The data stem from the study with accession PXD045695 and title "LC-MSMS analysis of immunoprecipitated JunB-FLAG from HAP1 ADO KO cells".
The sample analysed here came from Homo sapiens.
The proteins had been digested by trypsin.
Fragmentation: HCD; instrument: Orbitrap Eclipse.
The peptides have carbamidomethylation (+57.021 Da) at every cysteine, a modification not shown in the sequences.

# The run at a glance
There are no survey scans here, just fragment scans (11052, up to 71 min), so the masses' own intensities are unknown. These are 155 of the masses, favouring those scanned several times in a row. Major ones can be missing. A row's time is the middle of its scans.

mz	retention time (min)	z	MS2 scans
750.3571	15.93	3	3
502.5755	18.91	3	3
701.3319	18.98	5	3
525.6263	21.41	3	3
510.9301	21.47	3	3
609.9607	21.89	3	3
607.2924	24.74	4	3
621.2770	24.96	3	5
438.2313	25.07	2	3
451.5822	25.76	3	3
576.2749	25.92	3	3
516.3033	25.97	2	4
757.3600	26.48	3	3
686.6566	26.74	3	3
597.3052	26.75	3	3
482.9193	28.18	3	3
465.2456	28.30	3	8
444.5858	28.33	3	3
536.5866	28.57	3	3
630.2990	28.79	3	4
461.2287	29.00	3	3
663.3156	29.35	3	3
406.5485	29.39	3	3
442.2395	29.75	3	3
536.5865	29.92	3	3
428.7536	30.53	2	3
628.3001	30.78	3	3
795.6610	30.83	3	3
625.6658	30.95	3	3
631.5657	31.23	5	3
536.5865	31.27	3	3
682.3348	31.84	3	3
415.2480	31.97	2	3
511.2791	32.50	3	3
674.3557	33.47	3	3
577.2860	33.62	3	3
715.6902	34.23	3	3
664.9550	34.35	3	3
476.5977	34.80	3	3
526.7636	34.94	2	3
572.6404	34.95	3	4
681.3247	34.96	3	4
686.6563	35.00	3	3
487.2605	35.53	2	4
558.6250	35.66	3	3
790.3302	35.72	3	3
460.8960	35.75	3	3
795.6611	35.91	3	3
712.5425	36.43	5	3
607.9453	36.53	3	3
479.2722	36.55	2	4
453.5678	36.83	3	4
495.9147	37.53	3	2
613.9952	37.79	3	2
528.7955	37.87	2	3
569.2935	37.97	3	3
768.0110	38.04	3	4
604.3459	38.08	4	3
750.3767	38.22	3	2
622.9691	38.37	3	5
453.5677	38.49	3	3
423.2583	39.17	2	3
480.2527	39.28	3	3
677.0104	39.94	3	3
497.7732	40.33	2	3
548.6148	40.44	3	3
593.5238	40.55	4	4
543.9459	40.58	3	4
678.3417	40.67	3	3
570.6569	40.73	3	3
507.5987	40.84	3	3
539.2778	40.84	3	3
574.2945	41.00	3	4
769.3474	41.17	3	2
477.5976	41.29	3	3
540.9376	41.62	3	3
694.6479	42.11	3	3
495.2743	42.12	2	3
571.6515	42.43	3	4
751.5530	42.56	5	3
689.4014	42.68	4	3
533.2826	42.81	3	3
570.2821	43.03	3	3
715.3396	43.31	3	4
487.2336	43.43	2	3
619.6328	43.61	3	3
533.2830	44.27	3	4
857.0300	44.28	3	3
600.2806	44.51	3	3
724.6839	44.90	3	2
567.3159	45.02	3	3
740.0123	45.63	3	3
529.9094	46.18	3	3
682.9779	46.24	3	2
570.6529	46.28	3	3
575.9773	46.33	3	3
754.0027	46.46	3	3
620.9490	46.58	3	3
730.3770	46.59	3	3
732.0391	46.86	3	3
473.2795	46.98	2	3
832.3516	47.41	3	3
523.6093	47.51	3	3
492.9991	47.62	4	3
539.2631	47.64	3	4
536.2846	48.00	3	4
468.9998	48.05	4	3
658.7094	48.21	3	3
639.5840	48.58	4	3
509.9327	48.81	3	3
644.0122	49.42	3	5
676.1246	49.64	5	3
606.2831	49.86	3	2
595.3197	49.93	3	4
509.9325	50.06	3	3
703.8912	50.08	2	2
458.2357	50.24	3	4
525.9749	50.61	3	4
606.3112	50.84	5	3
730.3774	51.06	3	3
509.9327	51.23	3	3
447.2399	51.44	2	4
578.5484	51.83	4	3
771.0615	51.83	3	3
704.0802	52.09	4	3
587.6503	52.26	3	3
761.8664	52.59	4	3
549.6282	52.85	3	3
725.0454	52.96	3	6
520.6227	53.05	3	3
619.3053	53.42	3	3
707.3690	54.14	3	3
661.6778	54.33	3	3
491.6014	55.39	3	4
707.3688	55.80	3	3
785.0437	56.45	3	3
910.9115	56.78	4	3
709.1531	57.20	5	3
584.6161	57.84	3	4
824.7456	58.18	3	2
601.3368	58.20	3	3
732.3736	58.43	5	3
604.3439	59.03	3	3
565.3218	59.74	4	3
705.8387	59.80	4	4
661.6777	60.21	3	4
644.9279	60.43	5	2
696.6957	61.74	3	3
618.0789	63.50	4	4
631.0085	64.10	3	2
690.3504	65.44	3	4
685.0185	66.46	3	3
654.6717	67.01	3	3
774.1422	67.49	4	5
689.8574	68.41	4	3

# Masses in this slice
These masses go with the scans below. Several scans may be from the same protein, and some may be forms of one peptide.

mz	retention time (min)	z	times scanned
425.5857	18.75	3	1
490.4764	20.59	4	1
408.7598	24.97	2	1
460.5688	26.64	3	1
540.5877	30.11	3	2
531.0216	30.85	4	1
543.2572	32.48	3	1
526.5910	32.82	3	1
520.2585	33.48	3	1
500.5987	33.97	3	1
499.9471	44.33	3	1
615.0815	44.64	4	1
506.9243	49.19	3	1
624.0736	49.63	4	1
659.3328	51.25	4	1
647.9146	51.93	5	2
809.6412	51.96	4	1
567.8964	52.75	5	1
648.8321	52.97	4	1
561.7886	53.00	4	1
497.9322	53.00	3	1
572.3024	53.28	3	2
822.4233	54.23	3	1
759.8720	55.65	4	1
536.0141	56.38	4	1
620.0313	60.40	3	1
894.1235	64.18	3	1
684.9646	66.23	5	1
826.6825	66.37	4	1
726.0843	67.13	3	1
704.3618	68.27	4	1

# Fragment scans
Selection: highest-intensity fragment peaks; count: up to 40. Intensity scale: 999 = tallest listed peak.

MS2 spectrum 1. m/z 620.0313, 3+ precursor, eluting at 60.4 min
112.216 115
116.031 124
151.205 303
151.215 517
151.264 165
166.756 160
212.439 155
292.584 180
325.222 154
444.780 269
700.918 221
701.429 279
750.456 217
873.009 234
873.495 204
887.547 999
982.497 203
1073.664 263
Ranked matches:
1. LGSTVVDLSVPGKFGIIR 90%
Protein: Threonylcarbamoyl-AMP synthase (YRDC, Q86U90)
Peak labels: 700.918 -> y13++; 750.456 -> y14++; 873.009 -> y17++; 887.547 -> y8; 1073.664 -> y10

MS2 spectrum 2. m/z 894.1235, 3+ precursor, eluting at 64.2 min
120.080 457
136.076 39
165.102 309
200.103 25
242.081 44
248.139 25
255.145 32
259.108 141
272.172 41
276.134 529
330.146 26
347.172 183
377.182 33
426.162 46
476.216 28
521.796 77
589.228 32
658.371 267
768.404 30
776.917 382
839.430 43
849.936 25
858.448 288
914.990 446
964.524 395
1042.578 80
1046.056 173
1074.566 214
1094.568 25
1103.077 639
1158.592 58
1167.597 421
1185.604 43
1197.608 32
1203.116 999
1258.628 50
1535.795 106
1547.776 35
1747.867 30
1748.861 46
Ranked matches:
1. FQAEGGYVLYPQIGDRLDLLCPR 99%
Protein: Ephrin-B3 (EFNB3, Q15768)
Peak labels: 120.080 -> imm. F; 136.076 -> imm. Y; 200.103 -> internal QA; 248.139 -> a2; 255.145 -> y2-NH3; 259.108 -> b2-NH3; 272.172 -> y2; 276.134 -> b2; 330.146 -> b3-NH3; 347.172 -> b3; 377.182 -> internal GGYV; 476.216 -> b4; 521.796 -> y8++; 658.371 -> y5; 768.404 -> y13-NH3++; 776.917 -> y13++; 849.936 -> y14-NH3++; 858.448 -> y14++; 914.990 -> y15++; 964.524 -> y16++; 1042.578 -> y8; 1046.056 -> y17++; 1074.566 -> y18++; 1094.568 -> y19-NH3++; 1103.077 -> y19++; 1158.592 -> y20-H2O++; 1167.597 -> y20++; 1197.608 -> y10-NH3; 1203.116 -> y21++; 1258.628 -> y22-NH3++; 1535.795 -> y13-NH3

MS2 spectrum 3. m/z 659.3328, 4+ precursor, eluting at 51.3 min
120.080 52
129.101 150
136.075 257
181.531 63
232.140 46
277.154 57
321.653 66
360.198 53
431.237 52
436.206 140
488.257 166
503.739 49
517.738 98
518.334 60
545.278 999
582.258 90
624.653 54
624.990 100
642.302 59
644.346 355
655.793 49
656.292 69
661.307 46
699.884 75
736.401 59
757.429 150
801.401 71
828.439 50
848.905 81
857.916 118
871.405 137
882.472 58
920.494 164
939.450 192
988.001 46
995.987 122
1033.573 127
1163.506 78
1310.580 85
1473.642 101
Ranked matches:
1. PPGPHSSPNYEFYKLYLVGGAQGR 99%
Protein: Ephrin-B3 (EFNB3, Q15768)
Peak labels: 120.080 -> imm. F; 136.075 -> imm. Y; 232.140 -> y2; 277.154 -> internal LY; 321.653 -> b7-H2O++; 360.198 -> y3; 431.237 -> y4; 436.206 -> b9++; 488.257 -> y5; 517.738 -> b10++; 518.334 -> internal KLYL; 545.278 -> y6; 582.258 -> b11++; 642.302 -> b7-H2O; 644.346 -> y7; 655.793 -> b12++; 656.292 -> b12++ 13C; 736.401 -> y13++; 757.429 -> y8; 848.905 -> b15-H2O++; 857.916 -> b15++; 871.405 -> b9; 920.494 -> y9; 939.450 -> b16++; 988.001 -> y17++; 995.987 -> b17++; 1033.573 -> y10; 1163.506 -> b11; 1310.580 -> b12; 1473.642 -> b13

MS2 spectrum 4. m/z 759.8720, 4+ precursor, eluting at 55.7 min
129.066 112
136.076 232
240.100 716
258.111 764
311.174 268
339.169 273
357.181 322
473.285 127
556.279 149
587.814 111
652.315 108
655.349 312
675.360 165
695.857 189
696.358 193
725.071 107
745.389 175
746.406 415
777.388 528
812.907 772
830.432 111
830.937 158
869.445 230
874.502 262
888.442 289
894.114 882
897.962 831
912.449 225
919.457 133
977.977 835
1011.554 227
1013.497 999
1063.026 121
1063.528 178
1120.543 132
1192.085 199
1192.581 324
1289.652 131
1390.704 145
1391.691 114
Ranked matches:
1. EQVPSLGSNVACGLAYTDYHKAAMGLGAR 99%
Protein: 2-hydroxyacyl-CoA lyase 2 (ILVBL, A1L0T0)
Peak labels: 129.066 -> internal GA; 136.076 -> imm. Y; 240.100 -> b2-H2O; 258.111 -> b2; 339.169 -> b3-H2O; 357.181 -> b3; 473.285 -> y5; 556.279 -> internal PSLGSN; 587.814 -> y11++; 652.315 -> y18+++; 675.360 -> y7; 695.857 -> y13++; 696.358 -> y13++ 13C; 746.406 -> y8; 777.388 -> y14++; 812.907 -> y15++; 869.445 -> y16++; 874.502 -> y9; 894.114 -> y26+++; 897.962 -> y17++; 912.449 -> b9; 977.977 -> y18++; 1011.554 -> y10; 1013.497 -> y19++; 1063.026 -> y20++; 1063.528 -> y20++ 13C; 1192.085 -> y23++; 1192.581 -> y23++ 13C; 1289.652 -> y12; 1390.704 -> y13

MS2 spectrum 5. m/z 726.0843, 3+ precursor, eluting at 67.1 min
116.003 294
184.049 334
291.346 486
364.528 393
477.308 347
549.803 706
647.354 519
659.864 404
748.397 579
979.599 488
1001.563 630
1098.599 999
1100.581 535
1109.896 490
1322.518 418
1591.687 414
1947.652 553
Ranked matches:
1. VPEGLLKDLLPGPVTLVMER 60%
Protein: Threonylcarbamoyl-AMP synthase (YRDC, Q86U90), if the peptide is right
Peak labels: 549.803 -> y10++; 647.354 -> y5; 748.397 -> y6; 1098.599 -> y10

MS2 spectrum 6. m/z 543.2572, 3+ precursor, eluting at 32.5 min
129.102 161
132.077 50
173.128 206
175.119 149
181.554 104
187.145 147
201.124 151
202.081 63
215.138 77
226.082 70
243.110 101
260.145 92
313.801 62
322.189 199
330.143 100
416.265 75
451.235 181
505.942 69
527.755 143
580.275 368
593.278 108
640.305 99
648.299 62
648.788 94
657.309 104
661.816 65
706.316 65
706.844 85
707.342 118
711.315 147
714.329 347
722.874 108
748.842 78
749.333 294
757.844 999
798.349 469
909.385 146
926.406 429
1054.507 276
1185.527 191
Ranked matches:
1. ISNQMKQSMEEFR 99%
Protein: Integrator complex subunit 7 (INTS7, Q9NVH2)
Peak labels: 173.128 -> a2; 175.119 -> y1; 201.124 -> b2; 202.081 -> internal SN; 243.110 -> internal NQ; 260.145 -> internal MK; 322.189 -> y2; 330.143 -> internal SNQ; 451.235 -> y3; 527.755 -> y8++; 580.275 -> y4; 593.278 -> y9++; 648.299 -> y10-H2O++; 648.788 -> y10-NH3++; 657.309 -> y10++; 711.315 -> y5; 714.329 -> y11++; 748.842 -> y12-H2O++; 749.333 -> y12-NH3++; 757.844 -> y12++; 798.349 -> y6; 909.385 -> y7-NH3; 926.406 -> y7; 1054.507 -> y8; 1185.527 -> y9

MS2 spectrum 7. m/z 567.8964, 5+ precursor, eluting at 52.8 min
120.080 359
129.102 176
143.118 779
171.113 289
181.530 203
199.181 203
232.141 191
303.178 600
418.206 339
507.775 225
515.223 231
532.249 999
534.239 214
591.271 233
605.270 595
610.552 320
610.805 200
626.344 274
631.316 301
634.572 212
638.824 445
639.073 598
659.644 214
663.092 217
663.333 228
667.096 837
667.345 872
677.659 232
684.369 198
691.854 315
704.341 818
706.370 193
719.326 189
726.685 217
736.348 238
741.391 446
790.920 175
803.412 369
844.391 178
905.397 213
Ranked matches:
1. GLLLSRENEDQVVKVLHDAQQQCR 90%
Protein: 2-hydroxyacyl-CoA lyase 2 (ILVBL, A1L0T0)
Peak labels: 143.118 -> a2; 171.113 -> b2; 591.271 -> y4; 691.854 -> y11++; 706.370 -> b19+++; 719.326 -> y5; 741.391 -> y12++; 790.920 -> y13++; 905.397 -> y7

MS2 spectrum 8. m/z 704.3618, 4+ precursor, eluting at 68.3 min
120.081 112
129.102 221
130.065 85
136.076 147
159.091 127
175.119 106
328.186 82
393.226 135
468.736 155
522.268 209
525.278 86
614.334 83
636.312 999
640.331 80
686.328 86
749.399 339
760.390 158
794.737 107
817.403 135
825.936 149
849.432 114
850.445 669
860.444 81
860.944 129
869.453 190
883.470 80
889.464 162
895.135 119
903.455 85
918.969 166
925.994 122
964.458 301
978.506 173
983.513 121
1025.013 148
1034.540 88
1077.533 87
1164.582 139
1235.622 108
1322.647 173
Ranked matches:
1. MGSDLKQGFISSLKSAWQTLNEFAR 99%
Protein: SEC23-interacting protein (SEC23IP, Q9Y6Y8)
Peak labels: 120.081 -> imm. F; 159.091 -> imm. W; 175.119 -> y1; 393.226 -> y3; 522.268 -> y4; 636.312 -> y5; 749.399 -> y6; 825.936 -> b16++; 850.445 -> y7; 860.444 -> y15-H2O++; 860.944 -> y15-NH3++; 869.453 -> y15++; 895.135 -> y24+++; 918.969 -> b17++; 925.994 -> y16++; 964.458 -> b9; 978.506 -> y8; 1025.013 -> b19-NH3++; 1077.533 -> b10; 1164.582 -> b11; 1235.622 -> y10; 1322.647 -> y11

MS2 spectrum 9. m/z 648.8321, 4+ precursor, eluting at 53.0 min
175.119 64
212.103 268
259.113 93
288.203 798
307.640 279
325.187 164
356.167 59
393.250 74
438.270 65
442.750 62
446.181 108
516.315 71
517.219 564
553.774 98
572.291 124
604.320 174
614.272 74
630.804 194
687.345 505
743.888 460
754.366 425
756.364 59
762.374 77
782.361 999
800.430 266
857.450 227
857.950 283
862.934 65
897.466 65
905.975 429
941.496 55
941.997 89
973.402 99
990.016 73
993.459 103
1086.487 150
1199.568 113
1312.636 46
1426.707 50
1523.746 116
Ranked matches:
1. RCEAPPAPNLLLTCDRPDLDLR 99%
Protein: Ephrin-B3 (EFNB3, Q15768)
Peak labels: 175.119 -> y1; 212.103 -> internal PN; 259.113 -> b4++; 288.203 -> y2; 307.640 -> b5++; 325.187 -> internal PNL; 356.167 -> b6++; 438.270 -> internal PNLL; 442.750 -> y7++; 446.181 -> b3; 516.315 -> y4; 517.219 -> b4; 553.774 -> b10++; 604.320 -> y15+++; 614.272 -> b5; 630.804 -> y10++; 687.345 -> y11++; 743.888 -> y12++; 754.366 -> a7; 782.361 -> b7; 800.430 -> y13++; 857.450 -> y14++; 857.950 -> y14++ 13C; 897.466 -> y15-NH3++; 905.975 -> y15++; 941.496 -> y16++; 941.997 -> y16++ 13C; 990.016 -> y17++; 993.459 -> b9

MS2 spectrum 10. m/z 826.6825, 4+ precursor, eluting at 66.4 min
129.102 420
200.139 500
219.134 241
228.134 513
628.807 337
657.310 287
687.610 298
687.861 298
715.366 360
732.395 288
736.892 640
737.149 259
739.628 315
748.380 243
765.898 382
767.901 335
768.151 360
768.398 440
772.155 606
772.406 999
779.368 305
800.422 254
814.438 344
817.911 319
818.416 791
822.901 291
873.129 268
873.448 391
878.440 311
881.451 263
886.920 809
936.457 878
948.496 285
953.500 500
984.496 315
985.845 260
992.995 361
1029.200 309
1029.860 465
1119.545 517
Ranked matches:
1. DSCKTTIEAIHGLMSQVIKDKLFNQINIS 90%
Protein: COP9 signalosome complex subunit 5 (COPS5, Q92905)
Peak labels: 219.134 -> y2; 628.807 -> b11++; 657.310 -> b12++; 779.368 -> b14++; 818.416 -> y7-NH3; 822.901 -> b15++; 886.920 -> b16++; 936.457 -> b17++; 953.500 -> b25+++; 984.496 -> b18-NH3++; 992.995 -> b18++; 1029.200 -> b27+++; 1119.545 -> b10

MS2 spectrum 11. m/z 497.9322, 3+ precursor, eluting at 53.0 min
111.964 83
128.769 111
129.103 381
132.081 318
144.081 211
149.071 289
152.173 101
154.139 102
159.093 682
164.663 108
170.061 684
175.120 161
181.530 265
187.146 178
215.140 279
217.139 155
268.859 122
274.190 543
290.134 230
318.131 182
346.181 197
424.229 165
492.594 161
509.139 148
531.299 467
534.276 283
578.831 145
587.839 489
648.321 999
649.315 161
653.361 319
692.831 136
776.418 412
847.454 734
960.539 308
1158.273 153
Ranked matches:
1. WMLTLAKNMEVR 99%
Protein: 2',3'-cyclic-nucleotide 3'-phosphodiesterase (CNP, P09543)
Peak labels: 159.093 -> imm. W; 175.120 -> y1; 187.146 -> internal LT-CO; 215.140 -> internal LT; 274.190 -> y2; 290.134 -> a2; 318.131 -> b2; 346.181 -> internal MLT; 424.229 -> y7++; 531.299 -> y9++; 534.276 -> y4; 578.831 -> y10-H2O++; 587.839 -> y10++; 648.321 -> y5; 653.361 -> y11++; 776.418 -> y6; 847.454 -> y7; 960.539 -> y8

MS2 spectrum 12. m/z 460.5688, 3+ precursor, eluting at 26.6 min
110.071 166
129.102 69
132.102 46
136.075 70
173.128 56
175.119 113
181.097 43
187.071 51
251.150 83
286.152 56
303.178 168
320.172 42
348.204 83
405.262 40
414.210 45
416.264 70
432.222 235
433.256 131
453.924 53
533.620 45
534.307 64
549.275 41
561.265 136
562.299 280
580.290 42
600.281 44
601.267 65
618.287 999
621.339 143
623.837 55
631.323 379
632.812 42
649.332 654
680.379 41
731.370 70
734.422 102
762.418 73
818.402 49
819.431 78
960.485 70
Ranked matches:
1. RYLESLGEEQR 99%
Protein: Nucleobindin-1 (NUCB1, Q02818)
Peak labels: 136.075 -> imm. Y; 175.119 -> y1; 187.071 -> internal GE; 286.152 -> y2-NH3; 303.178 -> y2; 320.172 -> b2; 405.262 -> a3; 414.210 -> y3-H2O; 432.222 -> y3; 433.256 -> b3; 534.307 -> a4; 561.265 -> y4; 562.299 -> b4; 600.281 -> y5-H2O; 618.287 -> y5; 621.339 -> a5; 631.323 -> b5-H2O; 649.332 -> b5; 731.370 -> y6; 734.422 -> a6; 762.418 -> b6; 818.402 -> y7; 819.431 -> b7

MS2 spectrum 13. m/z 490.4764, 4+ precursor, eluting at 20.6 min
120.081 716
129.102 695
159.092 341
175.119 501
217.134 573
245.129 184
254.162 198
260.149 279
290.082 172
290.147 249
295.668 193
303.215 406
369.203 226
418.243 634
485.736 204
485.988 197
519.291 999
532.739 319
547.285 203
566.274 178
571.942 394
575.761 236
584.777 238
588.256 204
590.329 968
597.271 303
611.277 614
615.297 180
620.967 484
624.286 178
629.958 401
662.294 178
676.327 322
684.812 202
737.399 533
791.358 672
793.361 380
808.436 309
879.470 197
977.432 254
Ranked matches:
1. APRPQSEESWDEEDKR 99%
Protein: Secretogranin-1 (CHGB, P05060)
Peak labels: 159.092 -> imm. W; 175.119 -> y1; 303.215 -> y2; 418.243 -> y3; 532.739 -> y8++; 547.285 -> y4; 584.777 -> b10++; 588.256 -> y9-H2O++; 629.958 -> y15+++; 676.327 -> y5; 791.358 -> y6; 977.432 -> y7

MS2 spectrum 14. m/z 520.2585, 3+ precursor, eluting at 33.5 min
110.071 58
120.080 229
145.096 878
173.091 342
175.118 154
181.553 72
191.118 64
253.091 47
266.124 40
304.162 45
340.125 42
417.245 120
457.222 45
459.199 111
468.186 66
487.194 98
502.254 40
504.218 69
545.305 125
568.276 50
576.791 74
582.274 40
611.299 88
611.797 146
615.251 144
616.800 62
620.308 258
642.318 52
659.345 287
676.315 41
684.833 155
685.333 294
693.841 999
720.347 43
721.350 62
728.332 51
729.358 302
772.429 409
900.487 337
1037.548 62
Ranked matches:
1. TAFSDHQLNQLER 99%
Protein: BarH-like 2 homeobox protein (BARHL2, Q9NY43)
Peak labels: 110.071 -> imm. H; 120.080 -> imm. F; 145.096 -> a2; 173.091 -> b2; 175.118 -> y1; 253.091 -> internal DH; 266.124 -> internal HQ; 304.162 -> y2; 340.125 -> internal SDH; 417.245 -> y3; 468.186 -> internal SDHQ; 487.194 -> internal FSDH; 545.305 -> y4; 568.276 -> y9-NH3++; 576.791 -> y9++; 611.299 -> y10-H2O++; 611.797 -> y10-NH3++; 620.308 -> y10++; 642.318 -> y5-NH3; 659.345 -> y5; 684.833 -> y11-H2O++; 685.333 -> y11-NH3++; 693.841 -> y11++; 720.347 -> y12-H2O++; 729.358 -> y12++; 772.429 -> y6; 900.487 -> y7; 1037.548 -> y8

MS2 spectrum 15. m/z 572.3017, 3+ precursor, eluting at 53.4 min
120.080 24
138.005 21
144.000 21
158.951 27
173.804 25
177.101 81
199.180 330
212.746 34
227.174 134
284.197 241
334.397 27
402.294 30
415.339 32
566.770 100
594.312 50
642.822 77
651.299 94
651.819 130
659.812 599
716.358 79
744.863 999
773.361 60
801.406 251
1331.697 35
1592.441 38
Ranked matches:
1. LLGLPYREPAERDW 90%
Protein: DNA polymerase lambda (POLL, Q9UGP5)
Peak labels: 199.180 -> a2; 227.174 -> b2; 284.197 -> b3; 651.299 -> y10-NH3++; 659.812 -> y10++; 716.358 -> y11++; 744.863 -> y12++; 773.361 -> y6; 801.406 -> y13++

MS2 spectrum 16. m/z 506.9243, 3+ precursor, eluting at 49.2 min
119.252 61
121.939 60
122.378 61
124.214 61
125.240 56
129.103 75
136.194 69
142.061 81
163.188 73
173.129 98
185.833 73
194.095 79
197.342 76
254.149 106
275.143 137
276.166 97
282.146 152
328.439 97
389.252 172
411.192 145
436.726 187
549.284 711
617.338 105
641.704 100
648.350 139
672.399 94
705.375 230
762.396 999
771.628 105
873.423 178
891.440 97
Ranked matches:
1. EGLESLQGGVCLTR 90%
Protein: Ephrin-B3 (EFNB3, Q15768)
Peak labels: 275.143 -> y4++; 276.166 -> y2; 282.146 -> b3-H2O; 389.252 -> y3; 411.192 -> b4-H2O; 436.726 -> y8-H2O++; 549.284 -> y4; 648.350 -> y5; 705.375 -> y6; 762.396 -> y7; 873.423 -> y8-NH3

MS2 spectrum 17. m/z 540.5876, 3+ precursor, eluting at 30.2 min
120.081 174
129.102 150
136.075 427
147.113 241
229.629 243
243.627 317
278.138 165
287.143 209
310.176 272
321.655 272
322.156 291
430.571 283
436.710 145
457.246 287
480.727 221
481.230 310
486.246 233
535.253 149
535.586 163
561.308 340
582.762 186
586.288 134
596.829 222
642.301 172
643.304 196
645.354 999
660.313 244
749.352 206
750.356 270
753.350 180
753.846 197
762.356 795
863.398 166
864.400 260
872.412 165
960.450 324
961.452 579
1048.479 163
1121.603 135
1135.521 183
Ranked matches:
1. PPGPHSSPNYEFYK 99%
Protein: Ephrin-B3 (EFNB3, Q15768)
Peak labels: 120.081 -> imm. F; 129.102 -> y1-H2O; 136.075 -> imm. Y; 147.113 -> y1; 243.627 -> b5++; 278.138 -> b6-H2O++; 287.143 -> b6++; 310.176 -> y2; 321.655 -> b7-H2O++; 457.246 -> y3; 480.727 -> y7++; 486.246 -> b5; 586.288 -> y4; 642.301 -> b7-H2O; 660.313 -> b7; 749.352 -> y5; 863.398 -> y6; 960.450 -> y7

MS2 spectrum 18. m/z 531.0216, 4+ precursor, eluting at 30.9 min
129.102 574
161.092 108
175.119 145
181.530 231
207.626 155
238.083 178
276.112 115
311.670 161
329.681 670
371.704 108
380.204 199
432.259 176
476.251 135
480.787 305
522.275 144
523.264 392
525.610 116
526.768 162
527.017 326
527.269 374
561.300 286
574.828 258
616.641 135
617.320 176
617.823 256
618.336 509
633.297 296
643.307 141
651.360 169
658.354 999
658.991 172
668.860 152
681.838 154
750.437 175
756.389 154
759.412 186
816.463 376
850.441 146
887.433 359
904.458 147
Ranked matches:
1. KQQEELMKAFETPEEKR 99%
Protein: Splicing factor Cactin (CACTIN, Q8WUQ7)
Peak labels: 175.119 -> y1; 207.626 -> y3-H2O++; 329.681 -> y5++; 380.204 -> y6++; 432.259 -> y3; 476.251 -> internal KAFE; 526.768 -> precursor-NH3++++; 527.017 -> precursor-NH3++++ 13C; 527.269 -> precursor-NH3++++ 13C2; 561.300 -> y4; 617.320 -> b10++; 617.823 -> y10++; 643.307 -> b5; 658.354 -> y5; 681.838 -> b11++; 756.389 -> b6; 759.412 -> y6; 887.433 -> b7

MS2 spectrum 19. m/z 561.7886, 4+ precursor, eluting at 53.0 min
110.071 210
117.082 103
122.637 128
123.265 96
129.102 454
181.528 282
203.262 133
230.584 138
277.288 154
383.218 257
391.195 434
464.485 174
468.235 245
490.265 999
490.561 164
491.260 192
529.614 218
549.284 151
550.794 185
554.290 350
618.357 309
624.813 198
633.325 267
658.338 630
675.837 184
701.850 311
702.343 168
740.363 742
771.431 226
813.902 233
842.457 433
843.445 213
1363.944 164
Ranked matches:
1. RCILDLAHQWGEFKVSER 99%
Protein: Branched-chain-amino-acid aminotransferase, cytosolic (BCAT1, P54687)
Peak labels: 110.071 -> imm. H; 383.218 -> y6++; 391.195 -> y3; 468.235 -> y11+++; 490.265 -> y4; 529.614 -> y13+++; 554.290 -> b9++; 618.357 -> y5; 624.813 -> y10-NH3++; 633.325 -> y10++; 658.338 -> b5; 675.837 -> b11++; 701.850 -> y11++; 740.363 -> b12++; 771.431 -> b6; 813.902 -> b13++; 842.457 -> b7

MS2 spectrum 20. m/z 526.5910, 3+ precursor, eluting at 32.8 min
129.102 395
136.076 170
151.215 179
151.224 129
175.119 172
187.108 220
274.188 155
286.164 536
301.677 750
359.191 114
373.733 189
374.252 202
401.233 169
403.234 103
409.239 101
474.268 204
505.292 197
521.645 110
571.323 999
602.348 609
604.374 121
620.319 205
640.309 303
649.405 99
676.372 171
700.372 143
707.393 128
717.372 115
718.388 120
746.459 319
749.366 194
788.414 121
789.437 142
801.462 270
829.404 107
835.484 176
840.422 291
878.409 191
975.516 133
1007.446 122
Ranked matches:
1. KAAYWEEEPAEVR 99%
Protein: SEC23-interacting protein (SEC23IP, Q9Y6Y8)
Peak labels: 136.076 -> imm. Y; 175.119 -> y1; 274.188 -> y2; 286.164 -> y5++; 403.234 -> y3; 474.268 -> y4; 571.323 -> y5; 620.319 -> b5; 700.372 -> y6; 749.366 -> b6; 829.404 -> y7; 878.409 -> b7; 1007.446 -> b8
Likely interfering peptide: AAEKLYLADPMKAR [z=3] - 374.252 -> y3; 505.292 -> y4; 602.348 -> y5; 676.372 -> b6; 717.372 -> y6; 788.414 -> y7; 975.516 -> b9

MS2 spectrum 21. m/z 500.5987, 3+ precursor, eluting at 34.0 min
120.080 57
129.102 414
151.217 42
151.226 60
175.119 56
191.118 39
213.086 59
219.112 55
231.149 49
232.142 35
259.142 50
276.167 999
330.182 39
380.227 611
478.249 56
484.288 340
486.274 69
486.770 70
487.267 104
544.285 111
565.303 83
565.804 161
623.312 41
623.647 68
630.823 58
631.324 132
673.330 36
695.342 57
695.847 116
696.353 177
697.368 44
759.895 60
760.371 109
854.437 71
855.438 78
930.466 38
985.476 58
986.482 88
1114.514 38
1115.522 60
Ranked matches:
1. AAVAASVGLSEGPAGSR 90%
Protein: Threonylcarbamoyl-AMP synthase (YRDC, Q86U90)
Peak labels: 175.119 -> y1; 487.267 -> y5; 544.285 -> y6; 673.330 -> y7; 760.371 -> y8; 855.438 -> y9-H2O; 930.466 -> y10

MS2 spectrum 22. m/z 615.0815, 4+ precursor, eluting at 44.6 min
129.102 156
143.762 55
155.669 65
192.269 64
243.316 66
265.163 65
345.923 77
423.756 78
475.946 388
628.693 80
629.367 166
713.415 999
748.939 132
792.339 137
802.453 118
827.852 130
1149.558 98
Ranked matches:
1. LKGSGASSGDTAPAADKLRELLGSR 60%
Protein: Alpha-1,2-mannosyltransferase ALG9 (ALG9, Q9H6U8), if the peptide is right
Peak labels: 475.946 -> y13+++; 629.367 -> y11++; 713.415 -> y13++; 748.939 -> y14++

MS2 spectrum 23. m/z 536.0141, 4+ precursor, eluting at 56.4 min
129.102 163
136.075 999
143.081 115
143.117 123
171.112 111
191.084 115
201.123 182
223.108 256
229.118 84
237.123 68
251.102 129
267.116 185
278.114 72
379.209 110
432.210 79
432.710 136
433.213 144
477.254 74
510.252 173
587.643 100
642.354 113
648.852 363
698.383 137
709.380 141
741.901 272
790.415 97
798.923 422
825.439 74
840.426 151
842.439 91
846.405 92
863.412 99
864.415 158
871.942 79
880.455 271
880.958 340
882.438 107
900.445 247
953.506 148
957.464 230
Ranked matches:
1. YSMYNSVSQKLMAKMGFR 99%
Protein: Cap-specific mRNA (nucleoside-2'-O-)-methyltransferase 1 (CMTR1, Q8N1G2)
Peak labels: 136.075 -> imm. Y; 223.108 -> a2; 251.102 -> b2; 278.114 -> internal YN; 379.209 -> y3; 477.254 -> y8++; 510.252 -> y4; 648.852 -> y11++; 698.383 -> y12++; 709.380 -> y6; 741.901 -> y13++; 790.415 -> y14-NH3++; 798.923 -> y14++; 840.426 -> y7; 871.942 -> y15-NH3++; 880.455 -> y15++; 880.958 -> y15++ 13C; 953.506 -> y8

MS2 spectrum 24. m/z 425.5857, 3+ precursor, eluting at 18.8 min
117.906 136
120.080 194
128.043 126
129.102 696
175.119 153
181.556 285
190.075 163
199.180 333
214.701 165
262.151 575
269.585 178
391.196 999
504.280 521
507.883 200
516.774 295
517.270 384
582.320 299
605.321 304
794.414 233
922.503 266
Ranked matches:
1. KIKVSNTLESR 99%
Protein: V-type proton ATPase subunit E 1 (ATP6V1E1, P36543)
Peak labels: 175.119 -> y1; 262.151 -> y2; 391.196 -> y3; 504.280 -> y4; 605.321 -> y5

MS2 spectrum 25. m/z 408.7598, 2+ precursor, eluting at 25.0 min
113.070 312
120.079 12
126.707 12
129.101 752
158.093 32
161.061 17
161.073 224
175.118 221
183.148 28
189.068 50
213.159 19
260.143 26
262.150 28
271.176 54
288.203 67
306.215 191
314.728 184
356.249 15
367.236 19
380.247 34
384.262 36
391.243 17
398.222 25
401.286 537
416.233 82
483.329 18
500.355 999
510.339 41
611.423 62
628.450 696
Ranked matches:
1. GMKVLLR 99%
Protein: Ephrin-B3 (EFNB3, Q15768)
Peak labels: 158.093 -> y1-NH3; 161.073 -> a2; 175.118 -> y1; 189.068 -> b2; 213.159 -> internal VL; 260.143 -> internal MK; 271.176 -> y2-NH3; 288.203 -> y2; 306.215 -> y5-NH3++; 314.728 -> y5++; 380.247 -> y6++; 384.262 -> y3-NH3; 398.222 -> b4-H2O; 401.286 -> y3; 416.233 -> b4; 483.329 -> y4-NH3; 500.355 -> y4; 611.423 -> y5-NH3; 628.450 -> y5

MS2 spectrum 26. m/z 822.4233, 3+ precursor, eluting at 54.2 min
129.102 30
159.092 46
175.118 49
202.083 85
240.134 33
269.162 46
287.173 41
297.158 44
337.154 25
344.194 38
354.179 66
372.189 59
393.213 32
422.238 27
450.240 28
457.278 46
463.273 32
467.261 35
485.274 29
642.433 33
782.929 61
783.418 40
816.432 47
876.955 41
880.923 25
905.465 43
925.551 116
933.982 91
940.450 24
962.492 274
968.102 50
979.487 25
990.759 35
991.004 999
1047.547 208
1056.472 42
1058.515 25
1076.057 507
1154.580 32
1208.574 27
Ranked matches:
1. GGSLGLGGGGGMGPREAEPGELGIALR 90%
Protein: Ephrin-B3 (EFNB3, Q15768)
Peak labels: 175.118 -> y1; 202.083 -> b3; 297.158 -> b4-H2O; 344.194 -> a5; 354.179 -> b5-H2O; 372.189 -> b5; 457.278 -> a6; 467.261 -> b6-H2O; 485.274 -> b6; 642.433 -> y6; 782.929 -> y15++; 876.955 -> y17++; 905.465 -> y18++; 925.551 -> y9; 933.982 -> y19++; 962.492 -> y20++; 991.004 -> y21++; 1047.547 -> y22++; 1076.057 -> y23++

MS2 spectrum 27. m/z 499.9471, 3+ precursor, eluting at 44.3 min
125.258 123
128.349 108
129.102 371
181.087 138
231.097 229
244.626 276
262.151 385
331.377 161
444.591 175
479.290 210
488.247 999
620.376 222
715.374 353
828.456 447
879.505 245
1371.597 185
Ranked matches:
1. EEVALKINLPESR 90%
Protein: Cone-rod homeobox protein (CRX, O43186) (or a close relative)
Peak labels: 231.097 -> a2; 244.626 -> y4++; 262.151 -> y2; 488.247 -> y4; 620.376 -> y11++; 715.374 -> y6; 828.456 -> y7

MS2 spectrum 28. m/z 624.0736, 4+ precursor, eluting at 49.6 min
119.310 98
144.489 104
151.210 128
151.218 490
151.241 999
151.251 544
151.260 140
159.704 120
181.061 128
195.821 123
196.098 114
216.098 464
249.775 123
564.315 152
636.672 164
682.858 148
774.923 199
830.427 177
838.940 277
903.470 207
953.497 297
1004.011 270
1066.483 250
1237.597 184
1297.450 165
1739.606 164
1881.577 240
Ranked matches:
1. SQASLTTQQAIGLKHYSDFLER 90%
Protein: DNA polymerase lambda (POLL, Q9UGP5)
Peak labels: 216.098 -> b2; 564.315 -> y4; 682.858 -> y11++; 774.923 -> y13++; 830.427 -> y14-NH3++; 838.940 -> y14++; 953.497 -> y16++; 1004.011 -> y17++; 1066.483 -> y8

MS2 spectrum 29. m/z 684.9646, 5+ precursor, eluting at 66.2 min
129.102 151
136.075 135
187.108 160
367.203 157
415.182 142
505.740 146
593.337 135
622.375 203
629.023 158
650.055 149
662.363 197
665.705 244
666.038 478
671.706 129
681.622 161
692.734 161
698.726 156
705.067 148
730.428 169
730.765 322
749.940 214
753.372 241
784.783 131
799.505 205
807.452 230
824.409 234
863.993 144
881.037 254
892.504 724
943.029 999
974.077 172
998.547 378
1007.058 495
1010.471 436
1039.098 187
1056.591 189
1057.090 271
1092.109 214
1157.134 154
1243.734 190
Ranked matches:
1. AHITLGCAADVEAVQTGLDLLEILRQEKGGSR 90%
Protein: 2',3'-cyclic-nucleotide 3'-phosphodiesterase (CNP, P09543)
Peak labels: 415.182 -> internal ADVE; 505.740 -> b10++; 593.337 -> b6; 629.023 -> y17+++; 671.706 -> y18+++; 749.940 -> y13++; 753.372 -> b7; 807.452 -> y14++; 824.409 -> b8; 863.993 -> y15++; 892.504 -> y16++; 943.029 -> y17++; 998.547 -> y18-NH3++; 1007.058 -> y18++; 1010.471 -> b10; 1056.591 -> y19++; 1057.090 -> y19++ 13C; 1092.109 -> y20++

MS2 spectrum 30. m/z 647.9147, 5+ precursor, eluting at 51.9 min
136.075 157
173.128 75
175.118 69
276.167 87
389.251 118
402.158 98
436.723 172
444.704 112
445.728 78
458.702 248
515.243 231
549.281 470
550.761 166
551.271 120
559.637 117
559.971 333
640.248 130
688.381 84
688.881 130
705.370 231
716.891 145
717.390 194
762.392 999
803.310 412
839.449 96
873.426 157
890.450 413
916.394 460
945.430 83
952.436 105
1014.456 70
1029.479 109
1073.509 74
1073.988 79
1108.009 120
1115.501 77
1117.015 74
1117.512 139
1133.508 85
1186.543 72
Relative to scan 16, the neutral mass is about 1716.79 Da heavier. Shared peaks include scan 16's y2, y3, y4, y6 and y7.
Ranked matches:
1. SHHDYYIIATSDGTREGLESLQGGVCLTR 99%
Protein: Ephrin-B3 (EFNB3, Q15768)
Peak labels: 136.075 -> imm. Y; 175.118 -> y1; 276.167 -> y2; 389.251 -> y3; 402.158 -> b6++; 436.723 -> y8-H2O++; 445.728 -> y8++; 458.702 -> b7++; 515.243 -> b8++; 549.281 -> y4; 550.761 -> b9++; 640.248 -> b5; 705.370 -> y6; 762.392 -> y7; 803.310 -> b6; 873.426 -> y8-NH3; 890.450 -> y8; 916.394 -> b7; 952.436 -> b17++; 1029.479 -> b8; 1108.009 -> b20-H2O++; 1117.015 -> b20++; 1117.512 -> b20++ 13C

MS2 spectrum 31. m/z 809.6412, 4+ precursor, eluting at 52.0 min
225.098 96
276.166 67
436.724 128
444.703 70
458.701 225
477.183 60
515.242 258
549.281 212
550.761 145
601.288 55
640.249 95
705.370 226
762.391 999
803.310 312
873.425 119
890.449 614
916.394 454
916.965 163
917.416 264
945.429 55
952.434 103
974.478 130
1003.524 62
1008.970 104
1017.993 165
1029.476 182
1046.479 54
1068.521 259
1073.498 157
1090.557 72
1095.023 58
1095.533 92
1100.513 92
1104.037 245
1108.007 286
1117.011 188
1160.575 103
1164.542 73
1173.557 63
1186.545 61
Same neutral mass as scan 30, in a different charge state and at about the same time. The peaks in common include that scan's b9++, b17++, b20++, y2, y4, y6, y7 and y8.
Ranked matches:
1. SHHDYYIIATSDGTREGLESLQGGVCLTR 99%
Protein: Ephrin-B3 (EFNB3, Q15768)
Peak labels: 225.098 -> b2; 276.166 -> y2; 436.724 -> y8-H2O++; 458.701 -> b7++; 477.183 -> b4; 515.242 -> b8++; 549.281 -> y4; 550.761 -> b9++; 601.288 -> b10++; 640.249 -> b5; 705.370 -> y6; 762.391 -> y7; 803.310 -> b6; 873.425 -> y8-NH3; 890.449 -> y8; 916.394 -> b7; 916.965 -> y17++; 952.434 -> b17++; 974.478 -> y18++; 1003.524 -> y9; 1008.970 -> b18++; 1017.993 -> y19++; 1029.476 -> b8; 1068.521 -> y20++; 1073.498 -> b19++; 1090.557 -> y10; 1095.023 -> y21-H2O++; 1095.533 -> y21-NH3++; 1100.513 -> b9; 1104.037 -> y21++; 1108.007 -> b20-H2O++; 1117.011 -> b20++; 1160.575 -> y22++; 1164.542 -> b21-H2O++; 1173.557 -> b21++

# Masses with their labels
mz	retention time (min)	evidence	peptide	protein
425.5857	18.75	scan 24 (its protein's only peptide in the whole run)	KIKVSNTLESR	ATP6V1E1 (rests on one peptide)
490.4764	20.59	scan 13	APRPQSEESWDEEDKR	CHGB
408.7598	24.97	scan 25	GMKVLLR	EFNB3
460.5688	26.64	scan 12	RYLESLGEEQR	NUCB1
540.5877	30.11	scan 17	PPGPHSSPNYEFYK	EFNB3
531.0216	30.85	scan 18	KQQEELMKAFETPEEKR	CACTIN
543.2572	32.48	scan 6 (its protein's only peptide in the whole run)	ISNQMKQSMEEFR	INTS7 (rests on one peptide)
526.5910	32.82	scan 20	KAAYWEEEPAEVR	SEC23IP
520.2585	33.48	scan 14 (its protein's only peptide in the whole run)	TAFSDHQLNQLER	BARHL2 (rests on one peptide)
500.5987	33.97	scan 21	AAVAASVGLSEGPAGSR	YRDC
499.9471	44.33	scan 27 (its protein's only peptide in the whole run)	EEVALKINLPESR	CRX (or a close relative) (rests on one peptide)
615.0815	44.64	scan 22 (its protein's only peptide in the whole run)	LKGSGASSGDTAPAADKLRELLGSR (uncertain)	ALG9, if the peptide is right (rests on one peptide)
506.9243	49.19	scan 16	EGLESLQGGVCLTR	EFNB3
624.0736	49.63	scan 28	SQASLTTQQAIGLKHYSDFLER	POLL
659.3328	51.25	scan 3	PPGPHSSPNYEFYKLYLVGGAQGR	EFNB3
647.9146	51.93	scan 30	SHHDYYIIATSDGTREGLESLQGGVCLTR	EFNB3
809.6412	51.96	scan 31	SHHDYYIIATSDGTREGLESLQGGVCLTR	EFNB3
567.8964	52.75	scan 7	GLLLSRENEDQVVKVLHDAQQQCR	ILVBL
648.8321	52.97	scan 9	RCEAPPAPNLLLTCDRPDLDLR	EFNB3
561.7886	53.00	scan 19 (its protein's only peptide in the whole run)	RCILDLAHQWGEFKVSER	BCAT1 (rests on one peptide)
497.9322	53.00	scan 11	WMLTLAKNMEVR	CNP
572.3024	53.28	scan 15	LLGLPYREPAERDW	POLL
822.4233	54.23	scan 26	GGSLGLGGGGGMGPREAEPGELGIALR	EFNB3
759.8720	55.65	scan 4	EQVPSLGSNVACGLAYTDYHKAAMGLGAR	ILVBL
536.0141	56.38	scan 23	YSMYNSVSQKLMAKMGFR	CMTR1
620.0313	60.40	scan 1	LGSTVVDLSVPGKFGIIR	YRDC
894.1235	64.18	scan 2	FQAEGGYVLYPQIGDRLDLLCPR	EFNB3
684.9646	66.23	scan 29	AHITLGCAADVEAVQTGLDLLEILRQEKGGSR	CNP
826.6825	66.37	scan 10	DSCKTTIEAIHGLMSQVIKDKLFNQINIS	COPS5
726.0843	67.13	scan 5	VPEGLLKDLLPGPVTLVMER (uncertain)	YRDC, if the peptide is right
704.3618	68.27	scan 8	MGSDLKQGFISSLKSAWQTLNEFAR	SEC23IP

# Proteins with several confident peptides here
- Scans 1 and 21: 2 peptides of Threonylcarbamoyl-AMP synthase (YRDC, Q86U90). These scans cover residues 12-28 and 236-253 of its 279 residues. Scan 5 may belong here too.
- Scans 2, 3, 9, 16, 17, 25, 26, 30 and 31: 8 peptides of Ephrin-B3 (EFNB3, Q15768). These scans cover residues 42-64, 67-112, 131-166 and 272-298 of its 340 residues.
- Scans 4 and 7: 2 peptides of 2-hydroxyacyl-CoA lyase 2 (ILVBL, A1L0T0). These scans cover residues 557-609 of its 632 residues.
- Scans 8 and 20: 2 peptides of SEC23-interacting protein (SEC23IP, Q9Y6Y8). These scans cover residues 329-341 and 866-890 of its 1000 residues.
- Scans 11 and 29: 2 peptides of 2',3'-cyclic-nucleotide 3'-phosphodiesterase (CNP, P09543). These scans cover residues 329-360 and 380-391 of its 421 residues.
- Scans 15 and 28: 2 peptides of DNA polymerase lambda (POLL, Q9UGP5). These scans cover residues 365-386 and 562-575 of its 575 residues.